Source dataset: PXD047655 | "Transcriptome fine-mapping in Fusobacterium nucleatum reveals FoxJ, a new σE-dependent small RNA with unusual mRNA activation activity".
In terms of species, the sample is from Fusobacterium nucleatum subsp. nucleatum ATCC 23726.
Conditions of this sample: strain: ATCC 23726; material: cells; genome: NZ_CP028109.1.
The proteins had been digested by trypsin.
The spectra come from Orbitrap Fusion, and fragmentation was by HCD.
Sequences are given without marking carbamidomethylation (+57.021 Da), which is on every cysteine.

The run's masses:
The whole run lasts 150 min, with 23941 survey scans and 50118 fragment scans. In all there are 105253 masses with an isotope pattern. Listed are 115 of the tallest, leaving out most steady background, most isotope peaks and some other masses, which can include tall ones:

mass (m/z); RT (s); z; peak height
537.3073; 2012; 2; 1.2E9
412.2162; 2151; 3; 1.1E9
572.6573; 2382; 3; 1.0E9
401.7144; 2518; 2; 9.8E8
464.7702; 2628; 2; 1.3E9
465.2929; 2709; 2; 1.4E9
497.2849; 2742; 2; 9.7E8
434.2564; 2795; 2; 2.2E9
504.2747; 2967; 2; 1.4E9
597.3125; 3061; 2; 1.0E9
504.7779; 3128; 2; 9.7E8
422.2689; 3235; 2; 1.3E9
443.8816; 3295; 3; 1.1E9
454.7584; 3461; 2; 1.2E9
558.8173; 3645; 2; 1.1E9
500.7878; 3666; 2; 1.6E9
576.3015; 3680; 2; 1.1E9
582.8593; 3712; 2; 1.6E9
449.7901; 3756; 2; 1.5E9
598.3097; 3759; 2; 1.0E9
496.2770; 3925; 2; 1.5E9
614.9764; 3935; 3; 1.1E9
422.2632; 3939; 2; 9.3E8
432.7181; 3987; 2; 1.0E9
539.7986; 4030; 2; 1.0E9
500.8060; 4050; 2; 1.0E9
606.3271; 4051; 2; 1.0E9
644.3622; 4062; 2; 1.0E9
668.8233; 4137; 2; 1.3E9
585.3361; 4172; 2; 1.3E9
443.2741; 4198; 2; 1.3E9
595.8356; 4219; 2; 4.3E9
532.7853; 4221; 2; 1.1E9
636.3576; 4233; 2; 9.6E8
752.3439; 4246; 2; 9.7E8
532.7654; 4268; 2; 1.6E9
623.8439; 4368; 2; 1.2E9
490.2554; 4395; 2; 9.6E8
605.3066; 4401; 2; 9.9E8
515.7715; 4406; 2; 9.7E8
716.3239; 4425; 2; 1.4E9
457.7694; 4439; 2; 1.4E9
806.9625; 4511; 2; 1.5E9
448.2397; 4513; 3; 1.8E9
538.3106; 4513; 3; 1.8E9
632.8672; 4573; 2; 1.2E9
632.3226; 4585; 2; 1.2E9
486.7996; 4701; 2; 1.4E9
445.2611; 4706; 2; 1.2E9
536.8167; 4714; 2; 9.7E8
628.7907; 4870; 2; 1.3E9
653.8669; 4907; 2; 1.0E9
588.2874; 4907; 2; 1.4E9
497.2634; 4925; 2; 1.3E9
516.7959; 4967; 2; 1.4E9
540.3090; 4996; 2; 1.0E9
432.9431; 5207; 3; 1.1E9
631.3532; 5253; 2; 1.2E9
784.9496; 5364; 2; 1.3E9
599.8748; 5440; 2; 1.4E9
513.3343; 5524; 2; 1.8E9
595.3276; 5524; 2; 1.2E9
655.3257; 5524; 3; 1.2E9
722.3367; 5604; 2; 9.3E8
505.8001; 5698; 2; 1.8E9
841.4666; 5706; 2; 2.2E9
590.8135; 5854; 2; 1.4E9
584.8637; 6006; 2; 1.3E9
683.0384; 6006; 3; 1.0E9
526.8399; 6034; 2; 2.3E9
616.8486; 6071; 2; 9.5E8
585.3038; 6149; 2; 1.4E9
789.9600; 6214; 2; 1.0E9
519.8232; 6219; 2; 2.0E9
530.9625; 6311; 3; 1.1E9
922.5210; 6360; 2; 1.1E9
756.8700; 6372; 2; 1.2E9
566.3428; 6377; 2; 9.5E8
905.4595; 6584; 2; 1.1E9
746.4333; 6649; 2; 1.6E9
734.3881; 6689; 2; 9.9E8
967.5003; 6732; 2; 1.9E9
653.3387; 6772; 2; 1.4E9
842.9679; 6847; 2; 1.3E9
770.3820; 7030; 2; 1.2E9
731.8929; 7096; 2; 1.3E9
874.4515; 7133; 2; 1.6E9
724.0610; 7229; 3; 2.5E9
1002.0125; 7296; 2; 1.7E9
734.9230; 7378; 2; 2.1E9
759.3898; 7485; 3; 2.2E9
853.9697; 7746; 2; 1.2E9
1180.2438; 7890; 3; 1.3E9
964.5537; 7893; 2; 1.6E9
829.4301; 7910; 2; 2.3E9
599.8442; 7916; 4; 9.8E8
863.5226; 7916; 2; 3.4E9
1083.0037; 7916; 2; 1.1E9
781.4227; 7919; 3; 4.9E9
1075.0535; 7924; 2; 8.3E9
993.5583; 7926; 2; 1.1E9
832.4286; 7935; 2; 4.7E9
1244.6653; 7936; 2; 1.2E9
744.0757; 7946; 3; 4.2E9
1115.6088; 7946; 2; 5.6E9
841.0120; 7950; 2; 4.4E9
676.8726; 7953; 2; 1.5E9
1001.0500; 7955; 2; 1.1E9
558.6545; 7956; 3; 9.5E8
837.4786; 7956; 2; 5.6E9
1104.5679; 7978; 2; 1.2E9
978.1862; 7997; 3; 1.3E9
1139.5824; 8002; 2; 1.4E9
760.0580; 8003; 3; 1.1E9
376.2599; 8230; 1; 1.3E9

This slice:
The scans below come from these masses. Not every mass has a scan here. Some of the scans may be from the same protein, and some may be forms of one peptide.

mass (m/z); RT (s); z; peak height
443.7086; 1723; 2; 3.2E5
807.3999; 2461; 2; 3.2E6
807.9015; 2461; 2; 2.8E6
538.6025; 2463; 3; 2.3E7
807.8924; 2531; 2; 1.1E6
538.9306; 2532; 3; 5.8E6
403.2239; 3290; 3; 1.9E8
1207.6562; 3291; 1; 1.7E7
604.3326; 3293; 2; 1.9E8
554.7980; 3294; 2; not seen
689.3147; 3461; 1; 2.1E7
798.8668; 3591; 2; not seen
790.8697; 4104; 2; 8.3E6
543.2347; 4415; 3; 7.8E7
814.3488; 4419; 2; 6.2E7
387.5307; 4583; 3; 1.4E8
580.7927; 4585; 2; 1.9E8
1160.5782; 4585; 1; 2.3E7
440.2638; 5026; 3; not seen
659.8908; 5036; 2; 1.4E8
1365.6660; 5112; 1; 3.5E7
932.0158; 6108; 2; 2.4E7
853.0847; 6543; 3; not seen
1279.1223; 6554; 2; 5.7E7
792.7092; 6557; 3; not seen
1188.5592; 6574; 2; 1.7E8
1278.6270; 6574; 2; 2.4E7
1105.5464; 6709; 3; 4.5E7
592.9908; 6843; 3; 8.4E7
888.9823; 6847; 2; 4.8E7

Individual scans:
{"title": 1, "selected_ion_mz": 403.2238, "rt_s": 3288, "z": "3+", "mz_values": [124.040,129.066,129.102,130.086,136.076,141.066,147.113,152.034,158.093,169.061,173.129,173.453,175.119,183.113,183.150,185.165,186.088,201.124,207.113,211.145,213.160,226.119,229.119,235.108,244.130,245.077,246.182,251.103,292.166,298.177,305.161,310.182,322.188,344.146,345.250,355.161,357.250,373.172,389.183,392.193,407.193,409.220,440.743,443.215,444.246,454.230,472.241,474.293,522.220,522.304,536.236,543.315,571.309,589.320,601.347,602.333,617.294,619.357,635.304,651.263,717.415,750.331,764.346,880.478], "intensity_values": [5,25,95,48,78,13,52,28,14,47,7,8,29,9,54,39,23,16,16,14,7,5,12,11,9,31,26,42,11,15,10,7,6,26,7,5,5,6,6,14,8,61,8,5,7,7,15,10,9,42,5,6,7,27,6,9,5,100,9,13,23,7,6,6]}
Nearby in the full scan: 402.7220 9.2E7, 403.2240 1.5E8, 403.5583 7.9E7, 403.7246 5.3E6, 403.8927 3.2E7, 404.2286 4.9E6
Leading candidate: VLDYKDEVVK - secure, 99%
Source protein: Putative dipeptidase (pepD2, D5RFX7)
Ions assigned: 147.113 = y1, 246.182 = y2, 345.250 = y3, 173.129 = y3^2, 474.293 = y4, 589.320 = y5, 717.415 = y6, 880.478 = y7, 440.743 = y7^2, 213.160 = b2, 129.102 = y1-H2O, 130.086 = y1-NH3, 571.309 = y5-H2O, 185.165 = a2, 344.146 = internal DEV, 355.161 = internal KDE-H2O, 373.172 = internal KDE, 407.193 = internal DYK, 443.215 = internal DEVV, 472.241 = internal KDEV, 522.220 = internal DYKD, 536.236 = internal YKDE, 136.076 = immonium Y

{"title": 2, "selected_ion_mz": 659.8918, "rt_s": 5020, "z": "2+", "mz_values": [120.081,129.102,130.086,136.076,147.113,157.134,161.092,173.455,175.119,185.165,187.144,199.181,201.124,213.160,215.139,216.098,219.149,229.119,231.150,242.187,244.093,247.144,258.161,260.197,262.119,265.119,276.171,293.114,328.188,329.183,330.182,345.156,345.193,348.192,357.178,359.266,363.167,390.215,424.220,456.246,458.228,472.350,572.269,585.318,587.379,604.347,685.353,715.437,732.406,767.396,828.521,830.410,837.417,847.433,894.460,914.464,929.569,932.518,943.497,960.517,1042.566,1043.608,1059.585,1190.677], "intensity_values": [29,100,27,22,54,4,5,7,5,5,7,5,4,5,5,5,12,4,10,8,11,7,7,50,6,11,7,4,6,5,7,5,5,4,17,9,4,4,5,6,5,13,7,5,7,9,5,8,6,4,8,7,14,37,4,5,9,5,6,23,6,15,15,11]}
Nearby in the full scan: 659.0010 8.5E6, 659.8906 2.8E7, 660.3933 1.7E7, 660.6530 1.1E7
Leading candidate: KFNTLQDLVIK - secure, 99%
Source protein: Putative dipeptidase (pepD2, D5RFX7)
Ions assigned: 147.113 = y1, 260.197 = y2, 359.266 = y3, 472.350 = y4, 587.379 = y5, 715.437 = y6, 828.521 = y7, 929.569 = y8, 1043.608 = y9, 1190.677 = y10, 276.171 = b2, 390.215 = b3, 604.347 = b5, 732.406 = b6, 847.433 = b7, 424.220 = b7^2, 960.517 = b8, 1059.585 = b9, 129.102 = y1-H2O, 130.086 = y1-NH3, 242.187 = y2-H2O, 258.161 = b2-H2O, 830.410 = b7-NH3, 943.497 = b8-NH3, 1042.566 = b9-NH3, 932.518 = a8, 185.165 = internal LV-CO, 187.144 = internal TL-CO, 201.124 = internal DL-CO, 213.160 = internal LV, 215.139 = internal TL, 216.098 = internal NT, 229.119 = internal DL, 244.093 = internal QD, 262.119 = internal FN, 328.188 = internal DLV, 329.183 = internal NTL, 345.156 = internal FNT-H2O, 357.178 = internal LQD, 363.167 = internal FNT, 456.246 = internal QDLV, 458.228 = internal TLQD, 120.081 = immonium F

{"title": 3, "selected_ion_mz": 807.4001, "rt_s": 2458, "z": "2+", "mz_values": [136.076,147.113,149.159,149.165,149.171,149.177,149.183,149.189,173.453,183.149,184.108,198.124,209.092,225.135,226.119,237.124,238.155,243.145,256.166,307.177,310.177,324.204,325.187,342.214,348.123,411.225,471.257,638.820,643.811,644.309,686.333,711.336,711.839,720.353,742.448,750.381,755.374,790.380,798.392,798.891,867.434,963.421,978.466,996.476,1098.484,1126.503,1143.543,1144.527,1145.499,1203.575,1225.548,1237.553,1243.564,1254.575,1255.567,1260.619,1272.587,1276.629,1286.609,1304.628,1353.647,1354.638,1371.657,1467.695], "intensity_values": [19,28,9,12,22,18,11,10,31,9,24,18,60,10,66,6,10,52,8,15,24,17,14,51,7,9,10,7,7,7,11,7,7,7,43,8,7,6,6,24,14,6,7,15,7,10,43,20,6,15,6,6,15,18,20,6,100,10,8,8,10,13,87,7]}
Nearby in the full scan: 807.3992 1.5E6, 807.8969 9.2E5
Leading candidate: NKVEFEREGNTYK - secure, 99%
Source protein: Putative dipeptidase (pepD2, D5RFX7)
Ions assigned: 147.113 = y1, 310.177 = y2, 411.225 = y3, 711.336 = y6, 867.434 = y7, 996.476 = y8, 1143.543 = y9, 1272.587 = y10, 1371.657 = y11, 686.333 = y11^2, 750.381 = y12^2, 243.145 = b2, 342.214 = b3, 471.257 = b4, 1203.575 = b10, 1304.628 = b11, 1467.695 = b12, 978.466 = y8-H2O, 1254.575 = y10-H2O, 1255.567 = y10-NH3, 1353.647 = y11-H2O, 1354.638 = y11-NH3, 225.135 = b2-H2O, 226.119 = b2-NH3, 324.204 = b3-H2O, 325.187 = b3-NH3, 1286.609 = b11-H2O, 643.811 = b11-H2O^2, 644.309 = b11-NH3^2, 1276.629 = a11, 798.392 = prec-H2O^2, 798.891 = prec-NH3^2, 136.076 = immonium Y

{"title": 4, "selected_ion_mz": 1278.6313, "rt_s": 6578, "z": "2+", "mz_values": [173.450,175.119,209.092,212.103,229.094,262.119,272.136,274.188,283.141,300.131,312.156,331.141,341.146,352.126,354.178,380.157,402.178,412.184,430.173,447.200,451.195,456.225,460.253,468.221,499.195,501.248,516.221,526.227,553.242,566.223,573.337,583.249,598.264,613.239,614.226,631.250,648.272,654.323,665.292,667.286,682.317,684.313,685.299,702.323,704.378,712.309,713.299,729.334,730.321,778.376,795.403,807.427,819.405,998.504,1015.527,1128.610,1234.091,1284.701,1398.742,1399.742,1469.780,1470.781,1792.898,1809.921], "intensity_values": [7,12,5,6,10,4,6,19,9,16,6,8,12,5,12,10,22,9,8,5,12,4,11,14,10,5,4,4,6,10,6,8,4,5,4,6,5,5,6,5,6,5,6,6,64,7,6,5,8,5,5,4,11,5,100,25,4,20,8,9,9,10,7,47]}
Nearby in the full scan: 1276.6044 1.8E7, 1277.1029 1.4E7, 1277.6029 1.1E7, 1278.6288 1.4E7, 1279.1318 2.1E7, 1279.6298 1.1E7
Leading candidate: GGNAFNSVPNEANGVIPVDMLGEVR - secure, 98%
Source protein: Putative dipeptidase (pepD2, D5RFX7)
Ions assigned: 175.119 = y1, 274.188 = y2, 460.253 = y4, 573.337 = y5, 704.378 = y6, 819.405 = y7, 1015.527 = y9, 1128.610 = y10, 1284.701 = y12, 1398.742 = y13, 1469.780 = y14, 1809.921 = y17, 229.094 = b3, 300.131 = b4, 447.200 = b5, 648.272 = b7, 1792.898 = y17-NH3, 430.173 = b5-NH3, 631.250 = b7-NH3, 729.334 = b8-H2O, 730.321 = b8-NH3, 272.136 = a4, 212.103 = internal PN, 262.119 = internal FN, 312.156 = internal PVD, 341.146 = internal PNE, 412.184 = internal PNEA, 526.227 = internal PNEAN, 583.249 = internal PNEANG, 1399.742 = y13+i, 1470.781 = y14+i

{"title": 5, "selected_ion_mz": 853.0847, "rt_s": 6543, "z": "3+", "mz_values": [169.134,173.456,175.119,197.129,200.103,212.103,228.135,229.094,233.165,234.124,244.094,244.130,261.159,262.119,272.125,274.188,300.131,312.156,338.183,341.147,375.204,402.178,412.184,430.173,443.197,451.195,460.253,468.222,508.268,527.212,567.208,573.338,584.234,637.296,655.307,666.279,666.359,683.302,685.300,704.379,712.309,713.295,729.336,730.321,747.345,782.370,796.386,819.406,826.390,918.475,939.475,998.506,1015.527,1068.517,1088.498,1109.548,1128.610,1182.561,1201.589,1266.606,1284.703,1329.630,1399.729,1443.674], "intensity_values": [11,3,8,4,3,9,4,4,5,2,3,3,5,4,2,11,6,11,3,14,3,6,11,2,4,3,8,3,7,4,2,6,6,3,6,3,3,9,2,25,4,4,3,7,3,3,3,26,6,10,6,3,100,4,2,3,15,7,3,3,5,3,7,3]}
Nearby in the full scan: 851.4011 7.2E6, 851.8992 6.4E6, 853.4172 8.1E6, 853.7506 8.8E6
Compared with scan 4, the neutral mass is about 0.98 Da heavier. Recurring here: that scan's y2, y4, y5, y6, y7, y9, y10 and y12. Moved by the same mass: that scan's y13 to 1399.729.
Leading candidate: GGNAFNSVPNEAN[+0.9840]GVIPVDMLGEVR - probable, 90%
Source protein: Putative dipeptidase (pepD2, D5RFX7)
Ions assigned: 175.119 = y1, 274.188 = y2, 460.253 = y4, 573.338 = y5, 704.379 = y6, 819.406 = y7, 918.475 = y8, 1015.527 = y9, 508.268 = y9^2, 1128.610 = y10, 1284.703 = y12, 1399.729 = y13, 229.094 = b3, 300.131 = b4, 747.345 = b8, 998.506 = y9-NH3, 430.173 = b5-NH3, 729.336 = b8-H2O, 730.321 = b8-NH3, 826.390 = b9-H2O, 169.134 = internal VP-CO, 197.129 = internal VP, 212.103 = internal PN, 234.124 = internal FN-CO, 244.094 = internal NE, 262.119 = internal FN, 272.125 = internal N[+0.9840]GV, 312.156 = internal PVD, 341.147 = internal PNE, 412.184 = internal PNEA, 443.197 = internal PVDM, 527.212 = internal PNEAN[+0.9840], 584.234 = internal PNEAN[+0.9840]G

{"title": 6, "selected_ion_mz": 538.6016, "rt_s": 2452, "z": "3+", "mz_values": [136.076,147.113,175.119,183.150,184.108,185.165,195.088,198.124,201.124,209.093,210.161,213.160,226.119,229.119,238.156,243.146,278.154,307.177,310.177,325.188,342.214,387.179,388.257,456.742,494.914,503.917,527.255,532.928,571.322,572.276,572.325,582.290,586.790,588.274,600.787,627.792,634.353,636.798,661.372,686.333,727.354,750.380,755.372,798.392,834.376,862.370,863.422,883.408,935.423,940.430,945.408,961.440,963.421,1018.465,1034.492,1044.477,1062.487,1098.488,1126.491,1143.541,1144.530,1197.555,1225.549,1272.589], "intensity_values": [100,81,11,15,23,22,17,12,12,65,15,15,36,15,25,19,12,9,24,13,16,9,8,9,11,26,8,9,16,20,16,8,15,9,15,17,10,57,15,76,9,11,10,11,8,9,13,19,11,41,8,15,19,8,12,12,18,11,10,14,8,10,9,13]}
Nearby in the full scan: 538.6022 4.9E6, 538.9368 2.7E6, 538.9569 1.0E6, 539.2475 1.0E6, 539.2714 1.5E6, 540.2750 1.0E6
Same neutral mass as scan 3, at another charge and at about the same time. Shared peaks include scan 3's b2, b3, y1, y2, y9, y10, y11^2 and y12^2.
Leading candidate: NKVEFEREGNTYK - secure, 99%
Source protein: Putative dipeptidase (pepD2, D5RFX7)
Ions assigned: 147.113 = y1, 310.177 = y2, 582.290 = y5, 1143.541 = y9, 572.276 = y9^2, 1272.589 = y10, 636.798 = y10^2, 686.333 = y11^2, 750.380 = y12^2, 243.146 = b2, 342.214 = b3, 627.792 = y10-H2O^2, 226.119 = b2-NH3, 325.188 = b3-NH3, 532.928 = prec-NH3^3, 201.124 = internal VE-CO, 229.119 = internal VE, 136.076 = immonium Y

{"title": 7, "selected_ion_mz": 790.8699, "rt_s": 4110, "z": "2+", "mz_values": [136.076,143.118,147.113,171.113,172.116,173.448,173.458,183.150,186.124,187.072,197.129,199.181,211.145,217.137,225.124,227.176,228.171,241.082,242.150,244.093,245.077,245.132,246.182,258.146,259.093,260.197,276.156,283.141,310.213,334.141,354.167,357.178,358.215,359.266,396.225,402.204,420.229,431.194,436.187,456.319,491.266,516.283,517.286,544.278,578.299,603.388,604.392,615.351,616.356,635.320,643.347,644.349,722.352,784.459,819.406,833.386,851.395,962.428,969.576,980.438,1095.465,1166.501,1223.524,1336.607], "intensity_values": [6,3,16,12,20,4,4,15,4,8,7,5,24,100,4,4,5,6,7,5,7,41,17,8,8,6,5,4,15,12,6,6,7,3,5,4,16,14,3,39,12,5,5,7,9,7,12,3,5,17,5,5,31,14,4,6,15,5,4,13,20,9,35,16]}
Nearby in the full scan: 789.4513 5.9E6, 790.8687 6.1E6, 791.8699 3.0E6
Leading candidate: MILGADEESGSACLK - secure, 99%
Source protein: Putative dipeptidase (pepD2, D5RFX7)
Ions assigned: 147.113 = y1, 260.197 = y2, 420.229 = y3, 491.266 = y4, 578.299 = y5, 635.320 = y6, 722.352 = y7, 851.395 = y8, 980.438 = y9, 1095.465 = y10, 1166.501 = y11, 1223.524 = y12, 1336.607 = y13, 245.132 = b2, 358.215 = b3, 833.386 = y8-H2O, 962.428 = y9-H2O, 217.137 = a2, 143.118 = internal LG-CO, 171.113 = internal LG, 187.072 = internal AD, 199.181 = internal IL-CO, 227.176 = internal IL, 241.082 = internal EE-H2O, 242.150 = internal LGA, 244.093 = internal GAD, 245.077 = internal DE, 259.093 = internal EE, 357.178 = internal LGAD

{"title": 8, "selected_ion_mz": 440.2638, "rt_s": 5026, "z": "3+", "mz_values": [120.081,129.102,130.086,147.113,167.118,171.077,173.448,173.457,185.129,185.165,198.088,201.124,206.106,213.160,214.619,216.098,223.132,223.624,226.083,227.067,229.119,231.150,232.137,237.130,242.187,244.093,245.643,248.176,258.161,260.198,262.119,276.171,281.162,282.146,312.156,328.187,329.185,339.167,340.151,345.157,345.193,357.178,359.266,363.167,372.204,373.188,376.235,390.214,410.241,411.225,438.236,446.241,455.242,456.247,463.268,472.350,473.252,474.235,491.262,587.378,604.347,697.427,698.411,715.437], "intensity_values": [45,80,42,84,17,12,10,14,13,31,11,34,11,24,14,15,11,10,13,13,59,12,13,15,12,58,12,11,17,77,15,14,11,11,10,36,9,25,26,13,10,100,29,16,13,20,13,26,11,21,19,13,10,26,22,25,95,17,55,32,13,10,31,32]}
The same neutral mass as scan 2, in a different charge state and at about the same time. The peaks in common include scan 2's b3, b5, y1, y2, y3, y4, y5 and y6.
Leading candidate: KFNTLQDLVIK - secure, 99%
Source protein: Putative dipeptidase (pepD2, D5RFX7)
Ions assigned: 147.113 = y1, 260.198 = y2, 359.266 = y3, 472.350 = y4, 587.378 = y5, 715.437 = y6, 276.171 = b2, 390.214 = b3, 491.262 = b4, 604.347 = b5, 129.102 = y1-H2O, 130.086 = y1-NH3, 242.187 = y2-H2O, 697.427 = y6-H2O, 698.411 = y6-NH3, 258.161 = b2-H2O, 372.204 = b3-H2O, 373.188 = b3-NH3, 473.252 = b4-H2O, 474.235 = b4-NH3, 237.130 = b4-H2O^2, 248.176 = a2, 463.268 = a4, 185.165 = internal LV-CO, 198.088 = internal NT-H2O, 201.124 = internal DL-CO, 213.160 = internal LV, 216.098 = internal NT, 229.119 = internal DL, 244.093 = internal QD, 262.119 = internal FN, 328.187 = internal DLV, 329.185 = internal NTL, 345.157 = internal FNT-H2O, 357.178 = internal LQD, 363.167 = internal FNT, 456.247 = internal QDLV, 120.081 = immonium F

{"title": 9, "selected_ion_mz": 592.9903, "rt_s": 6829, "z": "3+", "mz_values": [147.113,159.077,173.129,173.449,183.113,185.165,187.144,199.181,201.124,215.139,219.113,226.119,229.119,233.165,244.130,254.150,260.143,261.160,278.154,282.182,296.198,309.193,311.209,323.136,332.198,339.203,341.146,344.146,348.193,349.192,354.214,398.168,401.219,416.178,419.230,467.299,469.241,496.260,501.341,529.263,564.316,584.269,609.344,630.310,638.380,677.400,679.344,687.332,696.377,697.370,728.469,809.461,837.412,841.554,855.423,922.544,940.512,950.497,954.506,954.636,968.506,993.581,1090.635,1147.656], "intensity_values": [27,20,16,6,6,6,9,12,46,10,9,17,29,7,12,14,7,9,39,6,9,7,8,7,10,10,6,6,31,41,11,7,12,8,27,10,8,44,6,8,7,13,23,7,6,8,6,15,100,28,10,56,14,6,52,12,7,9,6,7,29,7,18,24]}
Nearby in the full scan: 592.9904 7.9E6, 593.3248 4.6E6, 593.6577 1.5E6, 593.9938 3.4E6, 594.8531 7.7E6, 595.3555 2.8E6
Leading candidate: GTLDDKGPAIISLFAMK - secure, 99%
Source protein: Putative dipeptidase (pepD2, D5RFX7)
Ions assigned: 147.113 = y1, 278.154 = y2, 349.192 = y3, 496.260 = y4, 609.344 = y5, 696.377 = y6, 809.461 = y7, 922.544 = y8, 993.581 = y9, 1090.635 = y10, 1147.656 = y11, 638.380 = y12^2, 159.077 = b2, 630.310 = b6, 687.332 = b7, 855.423 = b9, 968.506 = b10, 260.143 = y2-H2O, 679.344 = y6-NH3, 254.150 = b3-H2O, 837.412 = b9-H2O, 950.497 = b10-H2O, 940.512 = a10, 173.129 = internal IS-CO, 183.113 = internal IS-H2O, 187.144 = internal TL-CO, 201.124 = internal IS, 215.139 = internal TL, 219.113 = internal FA, 226.119 = internal GPA, 229.119 = internal LD, 233.165 = internal LF-CO, 244.130 = internal DK, 261.160 = internal LF, 282.182 = internal PAI, 332.198 = internal LFA, 339.203 = internal GPAI, 344.146 = internal LDD, 348.193 = internal SLF, 354.214 = internal KGPA, 416.178 = internal DDKG, 419.230 = internal SLFA

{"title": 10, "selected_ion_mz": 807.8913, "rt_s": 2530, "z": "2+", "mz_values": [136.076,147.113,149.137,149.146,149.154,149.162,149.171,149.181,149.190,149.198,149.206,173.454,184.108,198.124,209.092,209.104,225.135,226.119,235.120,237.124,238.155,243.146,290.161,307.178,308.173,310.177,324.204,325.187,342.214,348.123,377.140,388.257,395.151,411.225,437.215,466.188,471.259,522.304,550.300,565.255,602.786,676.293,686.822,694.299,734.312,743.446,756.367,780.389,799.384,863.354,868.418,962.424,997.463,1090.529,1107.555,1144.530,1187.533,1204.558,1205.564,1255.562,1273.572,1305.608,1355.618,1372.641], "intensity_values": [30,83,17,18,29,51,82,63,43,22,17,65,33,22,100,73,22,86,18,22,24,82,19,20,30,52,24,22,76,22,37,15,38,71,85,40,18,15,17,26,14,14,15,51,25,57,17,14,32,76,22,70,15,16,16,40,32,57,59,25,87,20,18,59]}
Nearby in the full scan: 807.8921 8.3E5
Compared with scan 3, this peptide measures about 0.98 Da heavier. Shared peaks include scan 3's b2, b3, b4, y1, y2 and y3. Moved by the same mass: scan 3's b10 to 1204.558, b11 to 1305.608, y7 to 868.418, y8 to 997.463, y9 to 1144.530.
Leading candidate: NKVEFEREGN[+0.9840]TYK - probable, 90%
Source protein: Putative dipeptidase (pepD2, D5RFX7)
Ions assigned: 147.113 = y1, 310.177 = y2, 411.225 = y3, 868.418 = y7, 997.463 = y8, 1144.530 = y9, 1273.572 = y10, 1372.641 = y11, 686.822 = y11^2, 243.146 = b2, 342.214 = b3, 471.259 = b4, 1204.558 = b10, 602.786 = b10^2, 1305.608 = b11, 694.299 = y6-H2O, 1255.562 = y10-H2O, 1355.618 = y11-NH3, 225.135 = b2-H2O, 226.119 = b2-NH3, 324.204 = b3-H2O, 325.187 = b3-NH3, 1187.533 = b10-NH3, 799.384 = prec-NH3^2, 136.076 = immonium Y, 1205.564 = b10+i

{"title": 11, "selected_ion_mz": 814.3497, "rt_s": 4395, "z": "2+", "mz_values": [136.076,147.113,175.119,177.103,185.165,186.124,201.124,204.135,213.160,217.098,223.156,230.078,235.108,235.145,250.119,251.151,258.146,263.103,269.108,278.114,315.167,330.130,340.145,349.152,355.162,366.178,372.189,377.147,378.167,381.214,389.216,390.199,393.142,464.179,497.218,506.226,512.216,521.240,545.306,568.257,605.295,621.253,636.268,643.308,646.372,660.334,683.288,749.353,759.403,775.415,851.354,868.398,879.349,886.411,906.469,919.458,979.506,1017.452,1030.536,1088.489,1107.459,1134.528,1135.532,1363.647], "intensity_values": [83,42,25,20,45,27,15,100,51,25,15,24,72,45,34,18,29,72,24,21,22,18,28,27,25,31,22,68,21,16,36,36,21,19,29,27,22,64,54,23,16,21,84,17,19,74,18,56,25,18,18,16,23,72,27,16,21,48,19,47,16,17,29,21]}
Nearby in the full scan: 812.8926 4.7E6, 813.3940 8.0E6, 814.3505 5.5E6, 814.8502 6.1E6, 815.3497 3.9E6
Leading candidate: FDNYAMHIDMGEGK - secure, 99%
Source protein: Putative dipeptidase (pepD2, D5RFX7)
Ions assigned: 147.113 = y1, 204.135 = y2, 390.199 = y4, 521.240 = y5, 636.268 = y6, 749.353 = y7, 886.411 = y8, 1017.452 = y9, 1088.489 = y10, 263.103 = b2, 377.147 = b3, 879.349 = b7, 1107.459 = b9, 186.124 = y2-H2O, 315.167 = y3-H2O, 372.189 = y4-H2O, 366.178 = y7-H2O^2, 868.398 = y8-H2O, 235.108 = a2, 349.152 = a3, 851.354 = a7, 223.156 = internal HI-CO, 230.078 = internal DN, 250.119 = internal NY-CO, 251.151 = internal HI, 269.108 = internal MH, 278.114 = internal NY, 340.145 = internal AMH, 393.142 = internal DNY, 464.179 = internal DNYA, 497.218 = internal MHID, 136.076 = immonium Y

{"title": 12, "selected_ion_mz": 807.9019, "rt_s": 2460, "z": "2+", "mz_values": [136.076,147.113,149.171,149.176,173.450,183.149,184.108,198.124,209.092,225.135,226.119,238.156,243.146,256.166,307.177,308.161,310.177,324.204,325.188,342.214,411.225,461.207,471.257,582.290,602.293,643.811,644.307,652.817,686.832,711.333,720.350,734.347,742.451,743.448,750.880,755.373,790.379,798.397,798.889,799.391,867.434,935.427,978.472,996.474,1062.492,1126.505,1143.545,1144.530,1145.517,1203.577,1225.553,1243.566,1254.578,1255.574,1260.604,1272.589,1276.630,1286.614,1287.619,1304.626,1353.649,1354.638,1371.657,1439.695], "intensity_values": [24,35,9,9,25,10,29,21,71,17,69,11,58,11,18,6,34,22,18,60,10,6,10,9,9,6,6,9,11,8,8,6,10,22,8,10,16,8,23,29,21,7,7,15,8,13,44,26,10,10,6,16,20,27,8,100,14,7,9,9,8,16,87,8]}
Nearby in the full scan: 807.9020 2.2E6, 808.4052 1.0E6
Leading candidate: NKVEFEREGNTYK at M+1 - secure, 99%
Source protein: Putative dipeptidase (pepD2, D5RFX7)
Ions assigned: 147.113 = y1, 310.177 = y2, 411.225 = y3, 582.290 = y5, 711.333 = y6, 867.434 = y7, 996.474 = y8, 1143.545 = y9, 1272.589 = y10, 1371.657 = y11, 243.146 = b2, 342.214 = b3, 471.257 = b4, 1203.577 = b10, 602.293 = b10^2, 1304.626 = b11, 652.817 = b11^2, 734.347 = b12^2, 978.472 = y8-H2O, 1254.578 = y10-H2O, 1353.649 = y11-H2O, 1354.638 = y11-NH3, 225.135 = b2-H2O, 226.119 = b2-NH3, 324.204 = b3-H2O, 325.188 = b3-NH3, 1286.614 = b11-H2O, 643.811 = b11-H2O^2, 644.307 = b11-NH3^2, 1276.630 = a11, 798.397 = prec-H2O^2, 798.889 = prec-NH3^2, 136.076 = immonium Y, 799.391 = prec-NH3^2+i, 1255.574 = y10-H2O+i, 1287.619 = b11-H2O+i

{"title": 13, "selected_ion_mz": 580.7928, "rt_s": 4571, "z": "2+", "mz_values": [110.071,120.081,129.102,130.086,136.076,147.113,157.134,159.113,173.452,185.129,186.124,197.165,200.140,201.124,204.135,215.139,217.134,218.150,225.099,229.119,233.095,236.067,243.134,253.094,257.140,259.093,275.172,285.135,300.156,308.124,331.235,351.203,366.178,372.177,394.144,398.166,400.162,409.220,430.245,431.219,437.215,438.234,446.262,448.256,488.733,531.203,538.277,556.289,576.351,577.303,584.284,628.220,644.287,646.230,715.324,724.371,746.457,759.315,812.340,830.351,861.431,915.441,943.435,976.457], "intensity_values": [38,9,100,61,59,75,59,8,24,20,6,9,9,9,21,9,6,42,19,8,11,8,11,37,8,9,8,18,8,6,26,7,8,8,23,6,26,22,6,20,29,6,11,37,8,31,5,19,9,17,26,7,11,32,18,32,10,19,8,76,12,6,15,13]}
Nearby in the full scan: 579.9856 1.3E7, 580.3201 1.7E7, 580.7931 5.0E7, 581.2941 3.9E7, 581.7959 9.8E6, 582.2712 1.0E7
Leading candidate: ALDHFMDLAK - secure, 99%
Source protein: Putative dipeptidase (pepD2, D5RFX7)
Ions assigned: 147.113 = y1, 218.150 = y2, 331.235 = y3, 446.262 = y4, 577.303 = y5, 724.371 = y6, 861.431 = y7, 431.219 = y7^2, 976.457 = y8, 488.733 = y8^2, 185.129 = b2, 300.156 = b3, 437.215 = b4, 584.284 = b5, 715.324 = b6, 830.351 = b7, 943.435 = b8, 129.102 = y1-H2O, 130.086 = y1-NH3, 200.140 = y2-H2O, 201.124 = y2-NH3, 812.340 = b7-H2O, 157.134 = a2, 409.220 = a4, 556.289 = a5, 915.441 = a8, 225.099 = internal DH-CO, 229.119 = internal LD, 253.094 = internal DH, 257.140 = internal HF-CO, 285.135 = internal HF, 366.178 = internal LDH, 394.144 = internal FMD, 400.162 = internal DHF, 531.203 = internal DHFM, 110.071 = immonium H, 120.081 = immonium F
Probable second peptide in the scan: KIEELESYGIKPFGK, 3+, precursor 579.99. Ions: 204.135 = y2, 351.203 = y3, 448.256 = y4, 576.351 = y5, 746.457 = y7

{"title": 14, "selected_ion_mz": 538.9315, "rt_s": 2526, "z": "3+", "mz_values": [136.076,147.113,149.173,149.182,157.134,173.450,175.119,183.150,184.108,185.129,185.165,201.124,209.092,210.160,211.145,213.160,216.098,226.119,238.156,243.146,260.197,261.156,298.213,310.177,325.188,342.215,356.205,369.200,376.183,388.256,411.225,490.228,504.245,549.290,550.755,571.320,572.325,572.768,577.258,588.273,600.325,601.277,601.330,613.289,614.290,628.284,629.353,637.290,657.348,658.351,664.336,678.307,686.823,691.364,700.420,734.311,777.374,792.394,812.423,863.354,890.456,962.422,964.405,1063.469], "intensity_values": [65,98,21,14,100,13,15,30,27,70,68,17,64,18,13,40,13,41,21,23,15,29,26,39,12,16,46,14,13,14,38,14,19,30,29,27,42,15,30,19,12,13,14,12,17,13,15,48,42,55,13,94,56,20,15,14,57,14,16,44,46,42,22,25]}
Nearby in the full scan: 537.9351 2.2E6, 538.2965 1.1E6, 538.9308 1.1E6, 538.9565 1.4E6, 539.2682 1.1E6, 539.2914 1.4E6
Same neutral mass as scan 10, in a different charge state and at about the same time. Recurring here: scan 10's b2, b3, y1, y2, y3 and y11^2.
Leading candidate: NKVEFEREGN[+0.9840]TYK - probable, 95%
Source protein: Putative dipeptidase (pepD2, D5RFX7)
Ions assigned: 147.113 = y1, 310.177 = y2, 411.225 = y3, 572.768 = y9^2, 637.290 = y10^2, 686.823 = y11^2, 243.146 = b2, 342.215 = b3, 490.228 = y8-H2O^2, 628.284 = y10-H2O^2, 678.307 = y11-NH3^2, 226.119 = b2-NH3, 325.188 = b3-NH3, 136.076 = immonium Y

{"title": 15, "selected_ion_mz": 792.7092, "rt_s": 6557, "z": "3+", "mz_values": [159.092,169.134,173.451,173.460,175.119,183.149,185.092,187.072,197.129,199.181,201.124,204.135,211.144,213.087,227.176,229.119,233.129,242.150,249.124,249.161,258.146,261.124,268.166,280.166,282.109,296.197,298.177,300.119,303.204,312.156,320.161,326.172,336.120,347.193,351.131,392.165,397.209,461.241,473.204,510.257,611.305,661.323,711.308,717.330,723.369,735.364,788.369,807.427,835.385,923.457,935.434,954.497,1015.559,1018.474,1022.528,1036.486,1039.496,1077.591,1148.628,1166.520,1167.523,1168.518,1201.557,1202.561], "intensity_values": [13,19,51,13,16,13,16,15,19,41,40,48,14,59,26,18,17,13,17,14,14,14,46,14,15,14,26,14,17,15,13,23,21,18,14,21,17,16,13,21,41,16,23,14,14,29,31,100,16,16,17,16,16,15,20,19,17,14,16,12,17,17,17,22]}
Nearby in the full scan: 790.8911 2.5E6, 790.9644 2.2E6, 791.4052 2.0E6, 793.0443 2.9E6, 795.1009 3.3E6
Leading candidate: MPYPDIAFTPDSSFPVTYAEK - secure, 99%
Source protein: Putative dipeptidase (pepD2, D5RFX7)
Ions assigned: 347.193 = y3, 510.257 = y4, 611.305 = y5, 807.427 = y7, 954.497 = y8, 392.165 = b3, 717.330 = b6, 788.369 = b7, 935.434 = b8, 1036.486 = b9, 258.146 = y2-H2O, 1018.474 = b9-H2O, 280.166 = internal PVT-H2O, 282.109 = internal PDS-H2O, 298.177 = internal PVT, 300.119 = internal PDS, 320.161 = internal AFT, 326.172 = internal PDI, 397.209 = internal PDIA, 461.241 = internal PVTY, 473.204 = internal PYPD, 661.323 = internal PVTYAE

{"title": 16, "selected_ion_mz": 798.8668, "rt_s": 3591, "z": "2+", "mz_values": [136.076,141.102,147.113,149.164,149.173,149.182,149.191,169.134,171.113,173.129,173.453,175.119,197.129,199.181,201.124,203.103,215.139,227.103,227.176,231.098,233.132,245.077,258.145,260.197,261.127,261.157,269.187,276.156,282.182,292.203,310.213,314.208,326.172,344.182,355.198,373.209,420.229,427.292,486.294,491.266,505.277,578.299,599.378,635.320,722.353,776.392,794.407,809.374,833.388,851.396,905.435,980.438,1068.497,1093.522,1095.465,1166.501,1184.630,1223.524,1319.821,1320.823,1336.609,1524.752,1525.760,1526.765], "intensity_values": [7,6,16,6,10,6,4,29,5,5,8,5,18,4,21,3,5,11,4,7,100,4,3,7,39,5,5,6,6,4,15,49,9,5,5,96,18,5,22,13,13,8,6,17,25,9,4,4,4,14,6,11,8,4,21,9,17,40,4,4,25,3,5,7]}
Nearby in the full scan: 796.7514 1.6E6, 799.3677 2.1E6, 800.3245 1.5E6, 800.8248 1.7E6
Against scan 7, this peptide measures about 15.99 Da heavier. Shared peaks include scan 7's y6, y7, y8, y9, y10, y11, y12 and y13. Moved by the same mass: scan 7's b2 to 261.127.
Leading candidate: M[+15.9949]ILGADEESGSACLK - secure, 99%
Source protein: Putative dipeptidase (pepD2, D5RFX7)
Ions assigned: 147.113 = y1, 260.197 = y2, 420.229 = y3, 491.266 = y4, 578.299 = y5, 635.320 = y6, 722.353 = y7, 851.396 = y8, 980.438 = y9, 1095.465 = y10, 1166.501 = y11, 1223.524 = y12, 1336.609 = y13, 261.127 = b2, 833.388 = y8-H2O, 197.129 = b2-CH4SO, 310.213 = b3-CH4SO, 233.132 = a2, 171.113 = internal LG, 199.181 = internal IL-CO, 227.176 = internal IL, 245.077 = internal DE

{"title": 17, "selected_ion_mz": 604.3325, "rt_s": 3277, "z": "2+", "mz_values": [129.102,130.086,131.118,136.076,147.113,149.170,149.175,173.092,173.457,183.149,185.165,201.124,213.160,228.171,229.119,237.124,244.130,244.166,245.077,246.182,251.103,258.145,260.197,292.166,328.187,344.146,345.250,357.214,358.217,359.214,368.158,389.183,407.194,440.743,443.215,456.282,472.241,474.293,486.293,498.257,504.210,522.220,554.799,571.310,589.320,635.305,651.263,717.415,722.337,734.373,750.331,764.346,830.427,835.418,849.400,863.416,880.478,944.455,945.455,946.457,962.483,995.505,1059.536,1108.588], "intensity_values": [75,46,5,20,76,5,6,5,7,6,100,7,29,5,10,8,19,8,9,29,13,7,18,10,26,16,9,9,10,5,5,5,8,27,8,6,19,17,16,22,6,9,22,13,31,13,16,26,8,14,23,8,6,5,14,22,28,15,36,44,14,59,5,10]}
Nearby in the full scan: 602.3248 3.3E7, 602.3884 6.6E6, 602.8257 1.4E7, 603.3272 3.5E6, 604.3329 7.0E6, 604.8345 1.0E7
Same neutral mass as scan 1, in a different charge state and at about the same time. Shared peaks include that scan's y1, y2, y3, y4, y5, y6, y7 and y7^2.
Leading candidate: VLDYKDEVVK - secure, 99%
Source protein: Putative dipeptidase (pepD2, D5RFX7)
Ions assigned: 147.113 = y1, 246.182 = y2, 345.250 = y3, 474.293 = y4, 589.320 = y5, 717.415 = y6, 359.214 = y6^2, 880.478 = y7, 440.743 = y7^2, 995.505 = y8, 498.257 = y8^2, 1108.588 = y9, 554.799 = y9^2, 213.160 = b2, 328.187 = b3, 734.373 = b6, 863.416 = b7, 962.483 = b8, 129.102 = y1-H2O, 130.086 = y1-NH3, 228.171 = y2-H2O, 456.282 = y4-H2O, 571.310 = y5-H2O, 945.455 = b8-NH3, 185.165 = a2, 835.418 = a7, 201.124 = internal LD-CO, 229.119 = internal LD, 244.130 = internal KD, 245.077 = internal DE, 292.166 = internal YK, 344.146 = internal DEV, 407.194 = internal DYK, 443.215 = internal DEVV, 472.241 = internal KDEV, 522.220 = internal DYKD, 136.076 = immonium Y

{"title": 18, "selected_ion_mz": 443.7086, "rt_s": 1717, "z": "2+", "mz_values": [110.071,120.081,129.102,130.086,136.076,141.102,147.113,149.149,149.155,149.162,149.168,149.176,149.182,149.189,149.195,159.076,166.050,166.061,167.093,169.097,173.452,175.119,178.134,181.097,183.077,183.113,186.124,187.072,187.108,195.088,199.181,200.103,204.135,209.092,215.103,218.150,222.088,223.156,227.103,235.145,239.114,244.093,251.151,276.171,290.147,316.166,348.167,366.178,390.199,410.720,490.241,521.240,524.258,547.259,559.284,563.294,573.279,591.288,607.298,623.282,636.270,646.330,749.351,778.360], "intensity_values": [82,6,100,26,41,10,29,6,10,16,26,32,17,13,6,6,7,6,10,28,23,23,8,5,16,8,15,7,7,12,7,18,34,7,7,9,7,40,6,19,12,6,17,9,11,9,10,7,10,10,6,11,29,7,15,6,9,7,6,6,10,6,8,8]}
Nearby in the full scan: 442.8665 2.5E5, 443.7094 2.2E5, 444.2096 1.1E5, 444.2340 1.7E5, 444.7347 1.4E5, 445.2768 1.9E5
Relative to scan 11, the neutral mass is about 741.28 Da lighter. Shared peaks include that scan's y1, y2, y4, y5, y6 and y7. Shifted by that mass: scan 11's b9 to 366.178 (b3 here).
Leading candidate: HIDMGEGK - secure, 99%
Source protein: Putative dipeptidase (pepD2, D5RFX7)
Ions assigned: 147.113 = y1, 204.135 = y2, 390.199 = y4, 521.240 = y5, 636.270 = y6, 749.351 = y7, 251.151 = b2, 366.178 = b3, 129.102 = y1-H2O, 130.086 = y1-NH3, 186.124 = y2-H2O, 187.108 = y2-NH3, 348.167 = b3-H2O, 223.156 = a2, 244.093 = internal GEG, 110.071 = immonium H

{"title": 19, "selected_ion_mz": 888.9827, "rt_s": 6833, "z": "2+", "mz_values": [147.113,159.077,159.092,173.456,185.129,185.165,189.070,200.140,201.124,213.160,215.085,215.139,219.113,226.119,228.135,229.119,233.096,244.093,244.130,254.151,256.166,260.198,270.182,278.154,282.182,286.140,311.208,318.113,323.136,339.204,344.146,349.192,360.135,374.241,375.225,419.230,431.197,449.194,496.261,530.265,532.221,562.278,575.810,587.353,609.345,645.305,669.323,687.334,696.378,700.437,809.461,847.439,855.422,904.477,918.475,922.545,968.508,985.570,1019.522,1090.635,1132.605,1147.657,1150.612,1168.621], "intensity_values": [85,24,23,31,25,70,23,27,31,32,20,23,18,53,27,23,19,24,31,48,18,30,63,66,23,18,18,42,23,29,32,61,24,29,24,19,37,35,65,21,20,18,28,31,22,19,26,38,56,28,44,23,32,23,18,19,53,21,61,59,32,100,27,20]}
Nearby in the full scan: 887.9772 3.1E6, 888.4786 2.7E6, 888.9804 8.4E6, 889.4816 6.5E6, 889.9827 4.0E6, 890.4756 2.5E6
Same neutral mass as scan 9, in a different charge state and at about the same time. The peaks in common include scan 9's y3, y4, y5, y6, y7, y8, y10 and y11.
Leading candidate: GTLDDKGPAIISLFAMK - secure, 99%
Source protein: Putative dipeptidase (pepD2, D5RFX7)
Ions assigned: 147.113 = y1, 278.154 = y2, 349.192 = y3, 496.261 = y4, 609.345 = y5, 696.378 = y6, 809.461 = y7, 922.545 = y8, 1090.635 = y10, 1147.657 = y11, 159.077 = b2, 687.334 = b7, 855.422 = b9, 968.508 = b10, 1168.621 = b12, 254.151 = b3-H2O, 669.323 = b7-H2O, 1150.612 = b12-H2O, 575.810 = b12-H2O^2, 185.129 = internal AI, 201.124 = internal IS, 215.139 = internal TL, 219.113 = internal FA, 226.119 = internal GPA, 229.119 = internal LD, 244.130 = internal DK, 282.182 = internal PAI, 339.204 = internal GPAI, 344.146 = internal LDD, 419.230 = internal SLFA

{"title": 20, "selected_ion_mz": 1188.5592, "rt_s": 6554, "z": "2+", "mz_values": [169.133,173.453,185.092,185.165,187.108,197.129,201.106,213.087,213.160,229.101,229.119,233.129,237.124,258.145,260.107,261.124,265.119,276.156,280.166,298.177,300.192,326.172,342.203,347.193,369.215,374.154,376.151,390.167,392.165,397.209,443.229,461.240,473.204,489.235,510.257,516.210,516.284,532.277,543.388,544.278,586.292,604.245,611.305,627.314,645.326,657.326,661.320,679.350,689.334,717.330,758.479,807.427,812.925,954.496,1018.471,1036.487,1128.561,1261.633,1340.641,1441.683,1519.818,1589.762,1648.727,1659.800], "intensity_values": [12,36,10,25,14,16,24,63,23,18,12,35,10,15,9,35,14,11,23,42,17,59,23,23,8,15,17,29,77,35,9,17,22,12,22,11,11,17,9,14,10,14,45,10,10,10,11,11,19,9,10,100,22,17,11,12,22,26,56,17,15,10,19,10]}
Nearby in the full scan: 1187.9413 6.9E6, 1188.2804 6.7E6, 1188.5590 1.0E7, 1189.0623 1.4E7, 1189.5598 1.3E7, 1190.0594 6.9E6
Same neutral mass as scan 15, in a different charge state and at about the same time. Recurring here: scan 15's b3, b6, b9, y3, y4, y5, y7 and y8.
Leading candidate: MPYPDIAFTPDSSFPVTYAEK - secure, 99%
Source protein: Putative dipeptidase (pepD2, D5RFX7)
Ions assigned: 276.156 = y2, 347.193 = y3, 510.257 = y4, 611.305 = y5, 807.427 = y7, 954.496 = y8, 1128.561 = y10, 1340.641 = y12, 1441.683 = y13, 1659.800 = y15, 229.101 = b2, 392.165 = b3, 604.245 = b5, 717.330 = b6, 1036.487 = b9, 258.145 = y2-H2O, 374.154 = b3-H2O, 1018.471 = b9-H2O, 1648.727 = b15-H2O, 201.106 = a2, 689.334 = a6, 280.166 = internal PVT-H2O, 298.177 = internal PVT, 326.172 = internal PDI, 376.151 = internal YPD, 397.209 = internal PDIA, 461.240 = internal PVTY, 473.204 = internal PYPD, 489.235 = internal YPDI, 532.277 = internal PVTYA, 544.278 = internal PDIAF, 586.292 = internal PYPDI, 645.326 = internal PDIAFT, 657.326 = internal PYPDIA, 661.320 = internal PVTYAE

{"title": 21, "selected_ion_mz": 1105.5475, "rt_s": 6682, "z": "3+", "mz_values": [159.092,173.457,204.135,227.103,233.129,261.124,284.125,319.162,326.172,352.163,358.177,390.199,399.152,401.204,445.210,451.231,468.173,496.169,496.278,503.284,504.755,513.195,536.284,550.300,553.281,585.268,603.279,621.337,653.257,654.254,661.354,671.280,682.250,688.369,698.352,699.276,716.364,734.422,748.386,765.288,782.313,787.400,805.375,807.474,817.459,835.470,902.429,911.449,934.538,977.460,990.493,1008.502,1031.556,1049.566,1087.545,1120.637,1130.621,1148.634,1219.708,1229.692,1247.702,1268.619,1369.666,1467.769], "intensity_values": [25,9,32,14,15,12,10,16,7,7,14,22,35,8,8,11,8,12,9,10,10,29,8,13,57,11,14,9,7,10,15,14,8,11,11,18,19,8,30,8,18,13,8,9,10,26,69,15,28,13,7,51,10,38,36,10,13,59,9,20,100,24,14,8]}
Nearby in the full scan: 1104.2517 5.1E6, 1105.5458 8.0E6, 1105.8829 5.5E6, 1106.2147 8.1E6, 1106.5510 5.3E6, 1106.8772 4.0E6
Leading candidate: ETLGILAHVDVVPEGDNWTYPPYSGTIADGK - secure, 99%
Source protein: Putative dipeptidase (pepD2, D5RFX7)
Ions assigned: 204.135 = y2, 319.162 = y3, 390.199 = y4, 503.284 = y5, 661.354 = y7, 748.386 = y8, 911.449 = y9, 1008.502 = y10, 504.755 = y10^2, 553.281 = y11^2, 1268.619 = y12, 1369.666 = y13, 401.204 = b4, 835.470 = b8, 934.538 = b9, 1049.566 = b10, 1148.634 = b11, 1247.702 = b12, 990.493 = y10-H2O, 1087.545 = y11-H2O, 326.172 = b3-H2O, 496.278 = b5-H2O, 817.459 = b8-H2O, 1031.556 = b10-H2O, 1130.621 = b11-H2O, 1229.692 = b12-H2O, 807.474 = a8, 1120.637 = a11, 1219.708 = a12, 227.103 = internal PE, 233.129 = internal YP-CO, 261.124 = internal YP, 284.125 = internal PEG, 352.163 = internal HVD, 358.177 = internal YPP, 399.152 = internal PEGD, 445.210 = internal PPYS, 451.231 = internal HVDV, 513.195 = internal PEGDN, 603.279 = internal PPYSGT, 699.276 = internal PEGDNW, 159.092 = immonium W

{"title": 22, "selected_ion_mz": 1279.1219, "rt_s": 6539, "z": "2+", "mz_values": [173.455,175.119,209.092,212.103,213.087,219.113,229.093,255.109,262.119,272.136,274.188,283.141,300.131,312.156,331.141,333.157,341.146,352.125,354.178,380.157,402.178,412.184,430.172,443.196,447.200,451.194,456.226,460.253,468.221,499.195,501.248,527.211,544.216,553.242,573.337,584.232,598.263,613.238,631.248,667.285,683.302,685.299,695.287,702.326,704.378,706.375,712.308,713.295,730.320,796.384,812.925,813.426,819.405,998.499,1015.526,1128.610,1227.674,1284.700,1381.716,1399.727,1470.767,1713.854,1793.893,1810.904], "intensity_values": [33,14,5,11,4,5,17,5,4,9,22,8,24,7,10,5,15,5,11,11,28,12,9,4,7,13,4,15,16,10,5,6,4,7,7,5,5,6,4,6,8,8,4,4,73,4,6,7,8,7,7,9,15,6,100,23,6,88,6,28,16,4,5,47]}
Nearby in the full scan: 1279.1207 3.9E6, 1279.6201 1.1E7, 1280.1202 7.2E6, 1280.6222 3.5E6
Same neutral mass as scan 5, in a different charge state and at about the same time. The peaks in common include scan 5's y4, y5, y6, y7, y9, y10, y12 and y13.
Leading candidate: GGNAFNSVPNEAN[+0.9840]GVIPVDMLGEVR - secure, 99%
Source protein: Putative dipeptidase (pepD2, D5RFX7)
Ions assigned: 175.119 = y1, 274.188 = y2, 460.253 = y4, 573.337 = y5, 704.378 = y6, 819.405 = y7, 1015.526 = y9, 1128.610 = y10, 1227.674 = y11, 1284.700 = y12, 1399.727 = y13, 1470.767 = y14, 1713.854 = y16, 1810.904 = y17, 229.093 = b3, 300.131 = b4, 447.200 = b5, 998.499 = y9-NH3, 1381.716 = y13-H2O, 1793.893 = y17-NH3, 430.172 = b5-NH3, 544.216 = b6-NH3, 631.248 = b7-NH3, 730.320 = b8-NH3, 272.136 = a4, 212.103 = internal PN, 219.113 = internal AF, 262.119 = internal FN, 312.156 = internal PVD, 333.157 = internal NAF, 341.146 = internal PNE, 412.184 = internal PNEA, 443.196 = internal PVDM, 527.211 = internal PNEAN[+0.9840], 584.232 = internal PNEAN[+0.9840]G

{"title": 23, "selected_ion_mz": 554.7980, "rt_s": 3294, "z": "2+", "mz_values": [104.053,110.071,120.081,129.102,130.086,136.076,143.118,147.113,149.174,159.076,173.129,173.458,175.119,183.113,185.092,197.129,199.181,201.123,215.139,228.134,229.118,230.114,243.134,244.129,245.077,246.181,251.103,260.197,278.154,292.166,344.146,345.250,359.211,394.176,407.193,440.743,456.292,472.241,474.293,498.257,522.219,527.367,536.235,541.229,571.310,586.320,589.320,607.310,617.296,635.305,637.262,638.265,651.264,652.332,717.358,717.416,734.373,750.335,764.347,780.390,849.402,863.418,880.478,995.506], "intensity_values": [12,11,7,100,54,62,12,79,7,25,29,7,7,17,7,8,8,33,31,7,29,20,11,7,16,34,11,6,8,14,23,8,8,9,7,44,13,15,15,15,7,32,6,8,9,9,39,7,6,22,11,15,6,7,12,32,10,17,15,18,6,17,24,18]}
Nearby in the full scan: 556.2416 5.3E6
Relative to scan 1, this peptide measures about 99.07 Da lighter. The peaks in common include that scan's y1, y2, y3, y4, y5, y6, y7 and y7^2.
Leading candidate: LDYKDEVVK - secure, 99%
Source protein: Putative dipeptidase (pepD2, D5RFX7)
Ions assigned: 147.113 = y1, 246.181 = y2, 345.250 = y3, 474.293 = y4, 589.320 = y5, 717.416 = y6, 359.211 = y6^2, 880.478 = y7, 440.743 = y7^2, 995.506 = y8, 498.257 = y8^2, 229.118 = b2, 635.305 = b5, 764.347 = b6, 863.418 = b7, 129.102 = y1-H2O, 130.086 = y1-NH3, 571.310 = y5-H2O, 617.296 = b5-H2O, 201.123 = a2, 607.310 = a5, 244.129 = internal KD, 245.077 = internal DE, 292.166 = internal YK, 344.146 = internal DEV, 407.193 = internal DYK, 472.241 = internal KDEV, 522.219 = internal DYKD, 536.235 = internal YKDE, 136.076 = immonium Y

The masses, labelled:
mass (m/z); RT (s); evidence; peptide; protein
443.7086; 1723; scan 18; HIDMGEGK; pepD2
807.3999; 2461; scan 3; NKVEFEREGNTYK; pepD2
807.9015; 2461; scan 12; NKVEFEREGNTYK at M+1; pepD2
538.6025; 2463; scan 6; NKVEFEREGNTYK; pepD2
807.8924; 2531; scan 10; NKVEFEREGN[+0.9840]TYK; pepD2
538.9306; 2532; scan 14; NKVEFEREGN[+0.9840]TYK; pepD2
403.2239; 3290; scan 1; VLDYKDEVVK; pepD2
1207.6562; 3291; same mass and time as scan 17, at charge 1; VLDYKDEVVK; pepD2
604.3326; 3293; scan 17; VLDYKDEVVK; pepD2
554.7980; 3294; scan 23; LDYKDEVVK; pepD2
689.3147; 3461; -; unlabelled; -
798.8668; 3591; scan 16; M[+15.9949]ILGADEESGSACLK; pepD2
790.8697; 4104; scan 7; MILGADEESGSACLK; pepD2
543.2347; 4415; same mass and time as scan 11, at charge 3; FDNYAMHIDMGEGK; pepD2
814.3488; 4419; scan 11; FDNYAMHIDMGEGK; pepD2
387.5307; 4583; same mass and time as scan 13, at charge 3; ALDHFMDLAK; pepD2
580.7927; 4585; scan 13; ALDHFMDLAK; pepD2
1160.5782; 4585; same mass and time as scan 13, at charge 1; ALDHFMDLAK; pepD2
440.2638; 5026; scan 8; KFNTLQDLVIK; pepD2
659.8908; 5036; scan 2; KFNTLQDLVIK; pepD2
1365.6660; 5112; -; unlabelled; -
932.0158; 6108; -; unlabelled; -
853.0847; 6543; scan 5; GGNAFNSVPNEAN[+0.9840]GVIPVDMLGEVR; pepD2
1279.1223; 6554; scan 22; GGNAFNSVPNEAN[+0.9840]GVIPVDMLGEVR; pepD2
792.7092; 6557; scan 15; MPYPDIAFTPDSSFPVTYAEK; pepD2
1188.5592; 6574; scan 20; MPYPDIAFTPDSSFPVTYAEK; pepD2
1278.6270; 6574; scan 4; GGNAFNSVPNEANGVIPVDMLGEVR; pepD2
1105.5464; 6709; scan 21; ETLGILAHVDVVPEGDNWTYPPYSGTIADGK; pepD2
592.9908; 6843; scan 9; GTLDDKGPAIISLFAMK; pepD2
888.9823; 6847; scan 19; GTLDDKGPAIISLFAMK; pepD2

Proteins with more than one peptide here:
- Scans 1, 2, 3, 4, 5, 6, 7, 8, 9, 10, 11, 12, 13, 14, 15, 16, 17, 18, 19, 20, 21, 22 and 23: 12 peptides of Putative dipeptidase (pepD2, D5RFX7). These scans cover residues 7-16, 44-53, 62-106, 111-127, 142-156, 164-184, 194-229 and 232-244 of its 452 residues.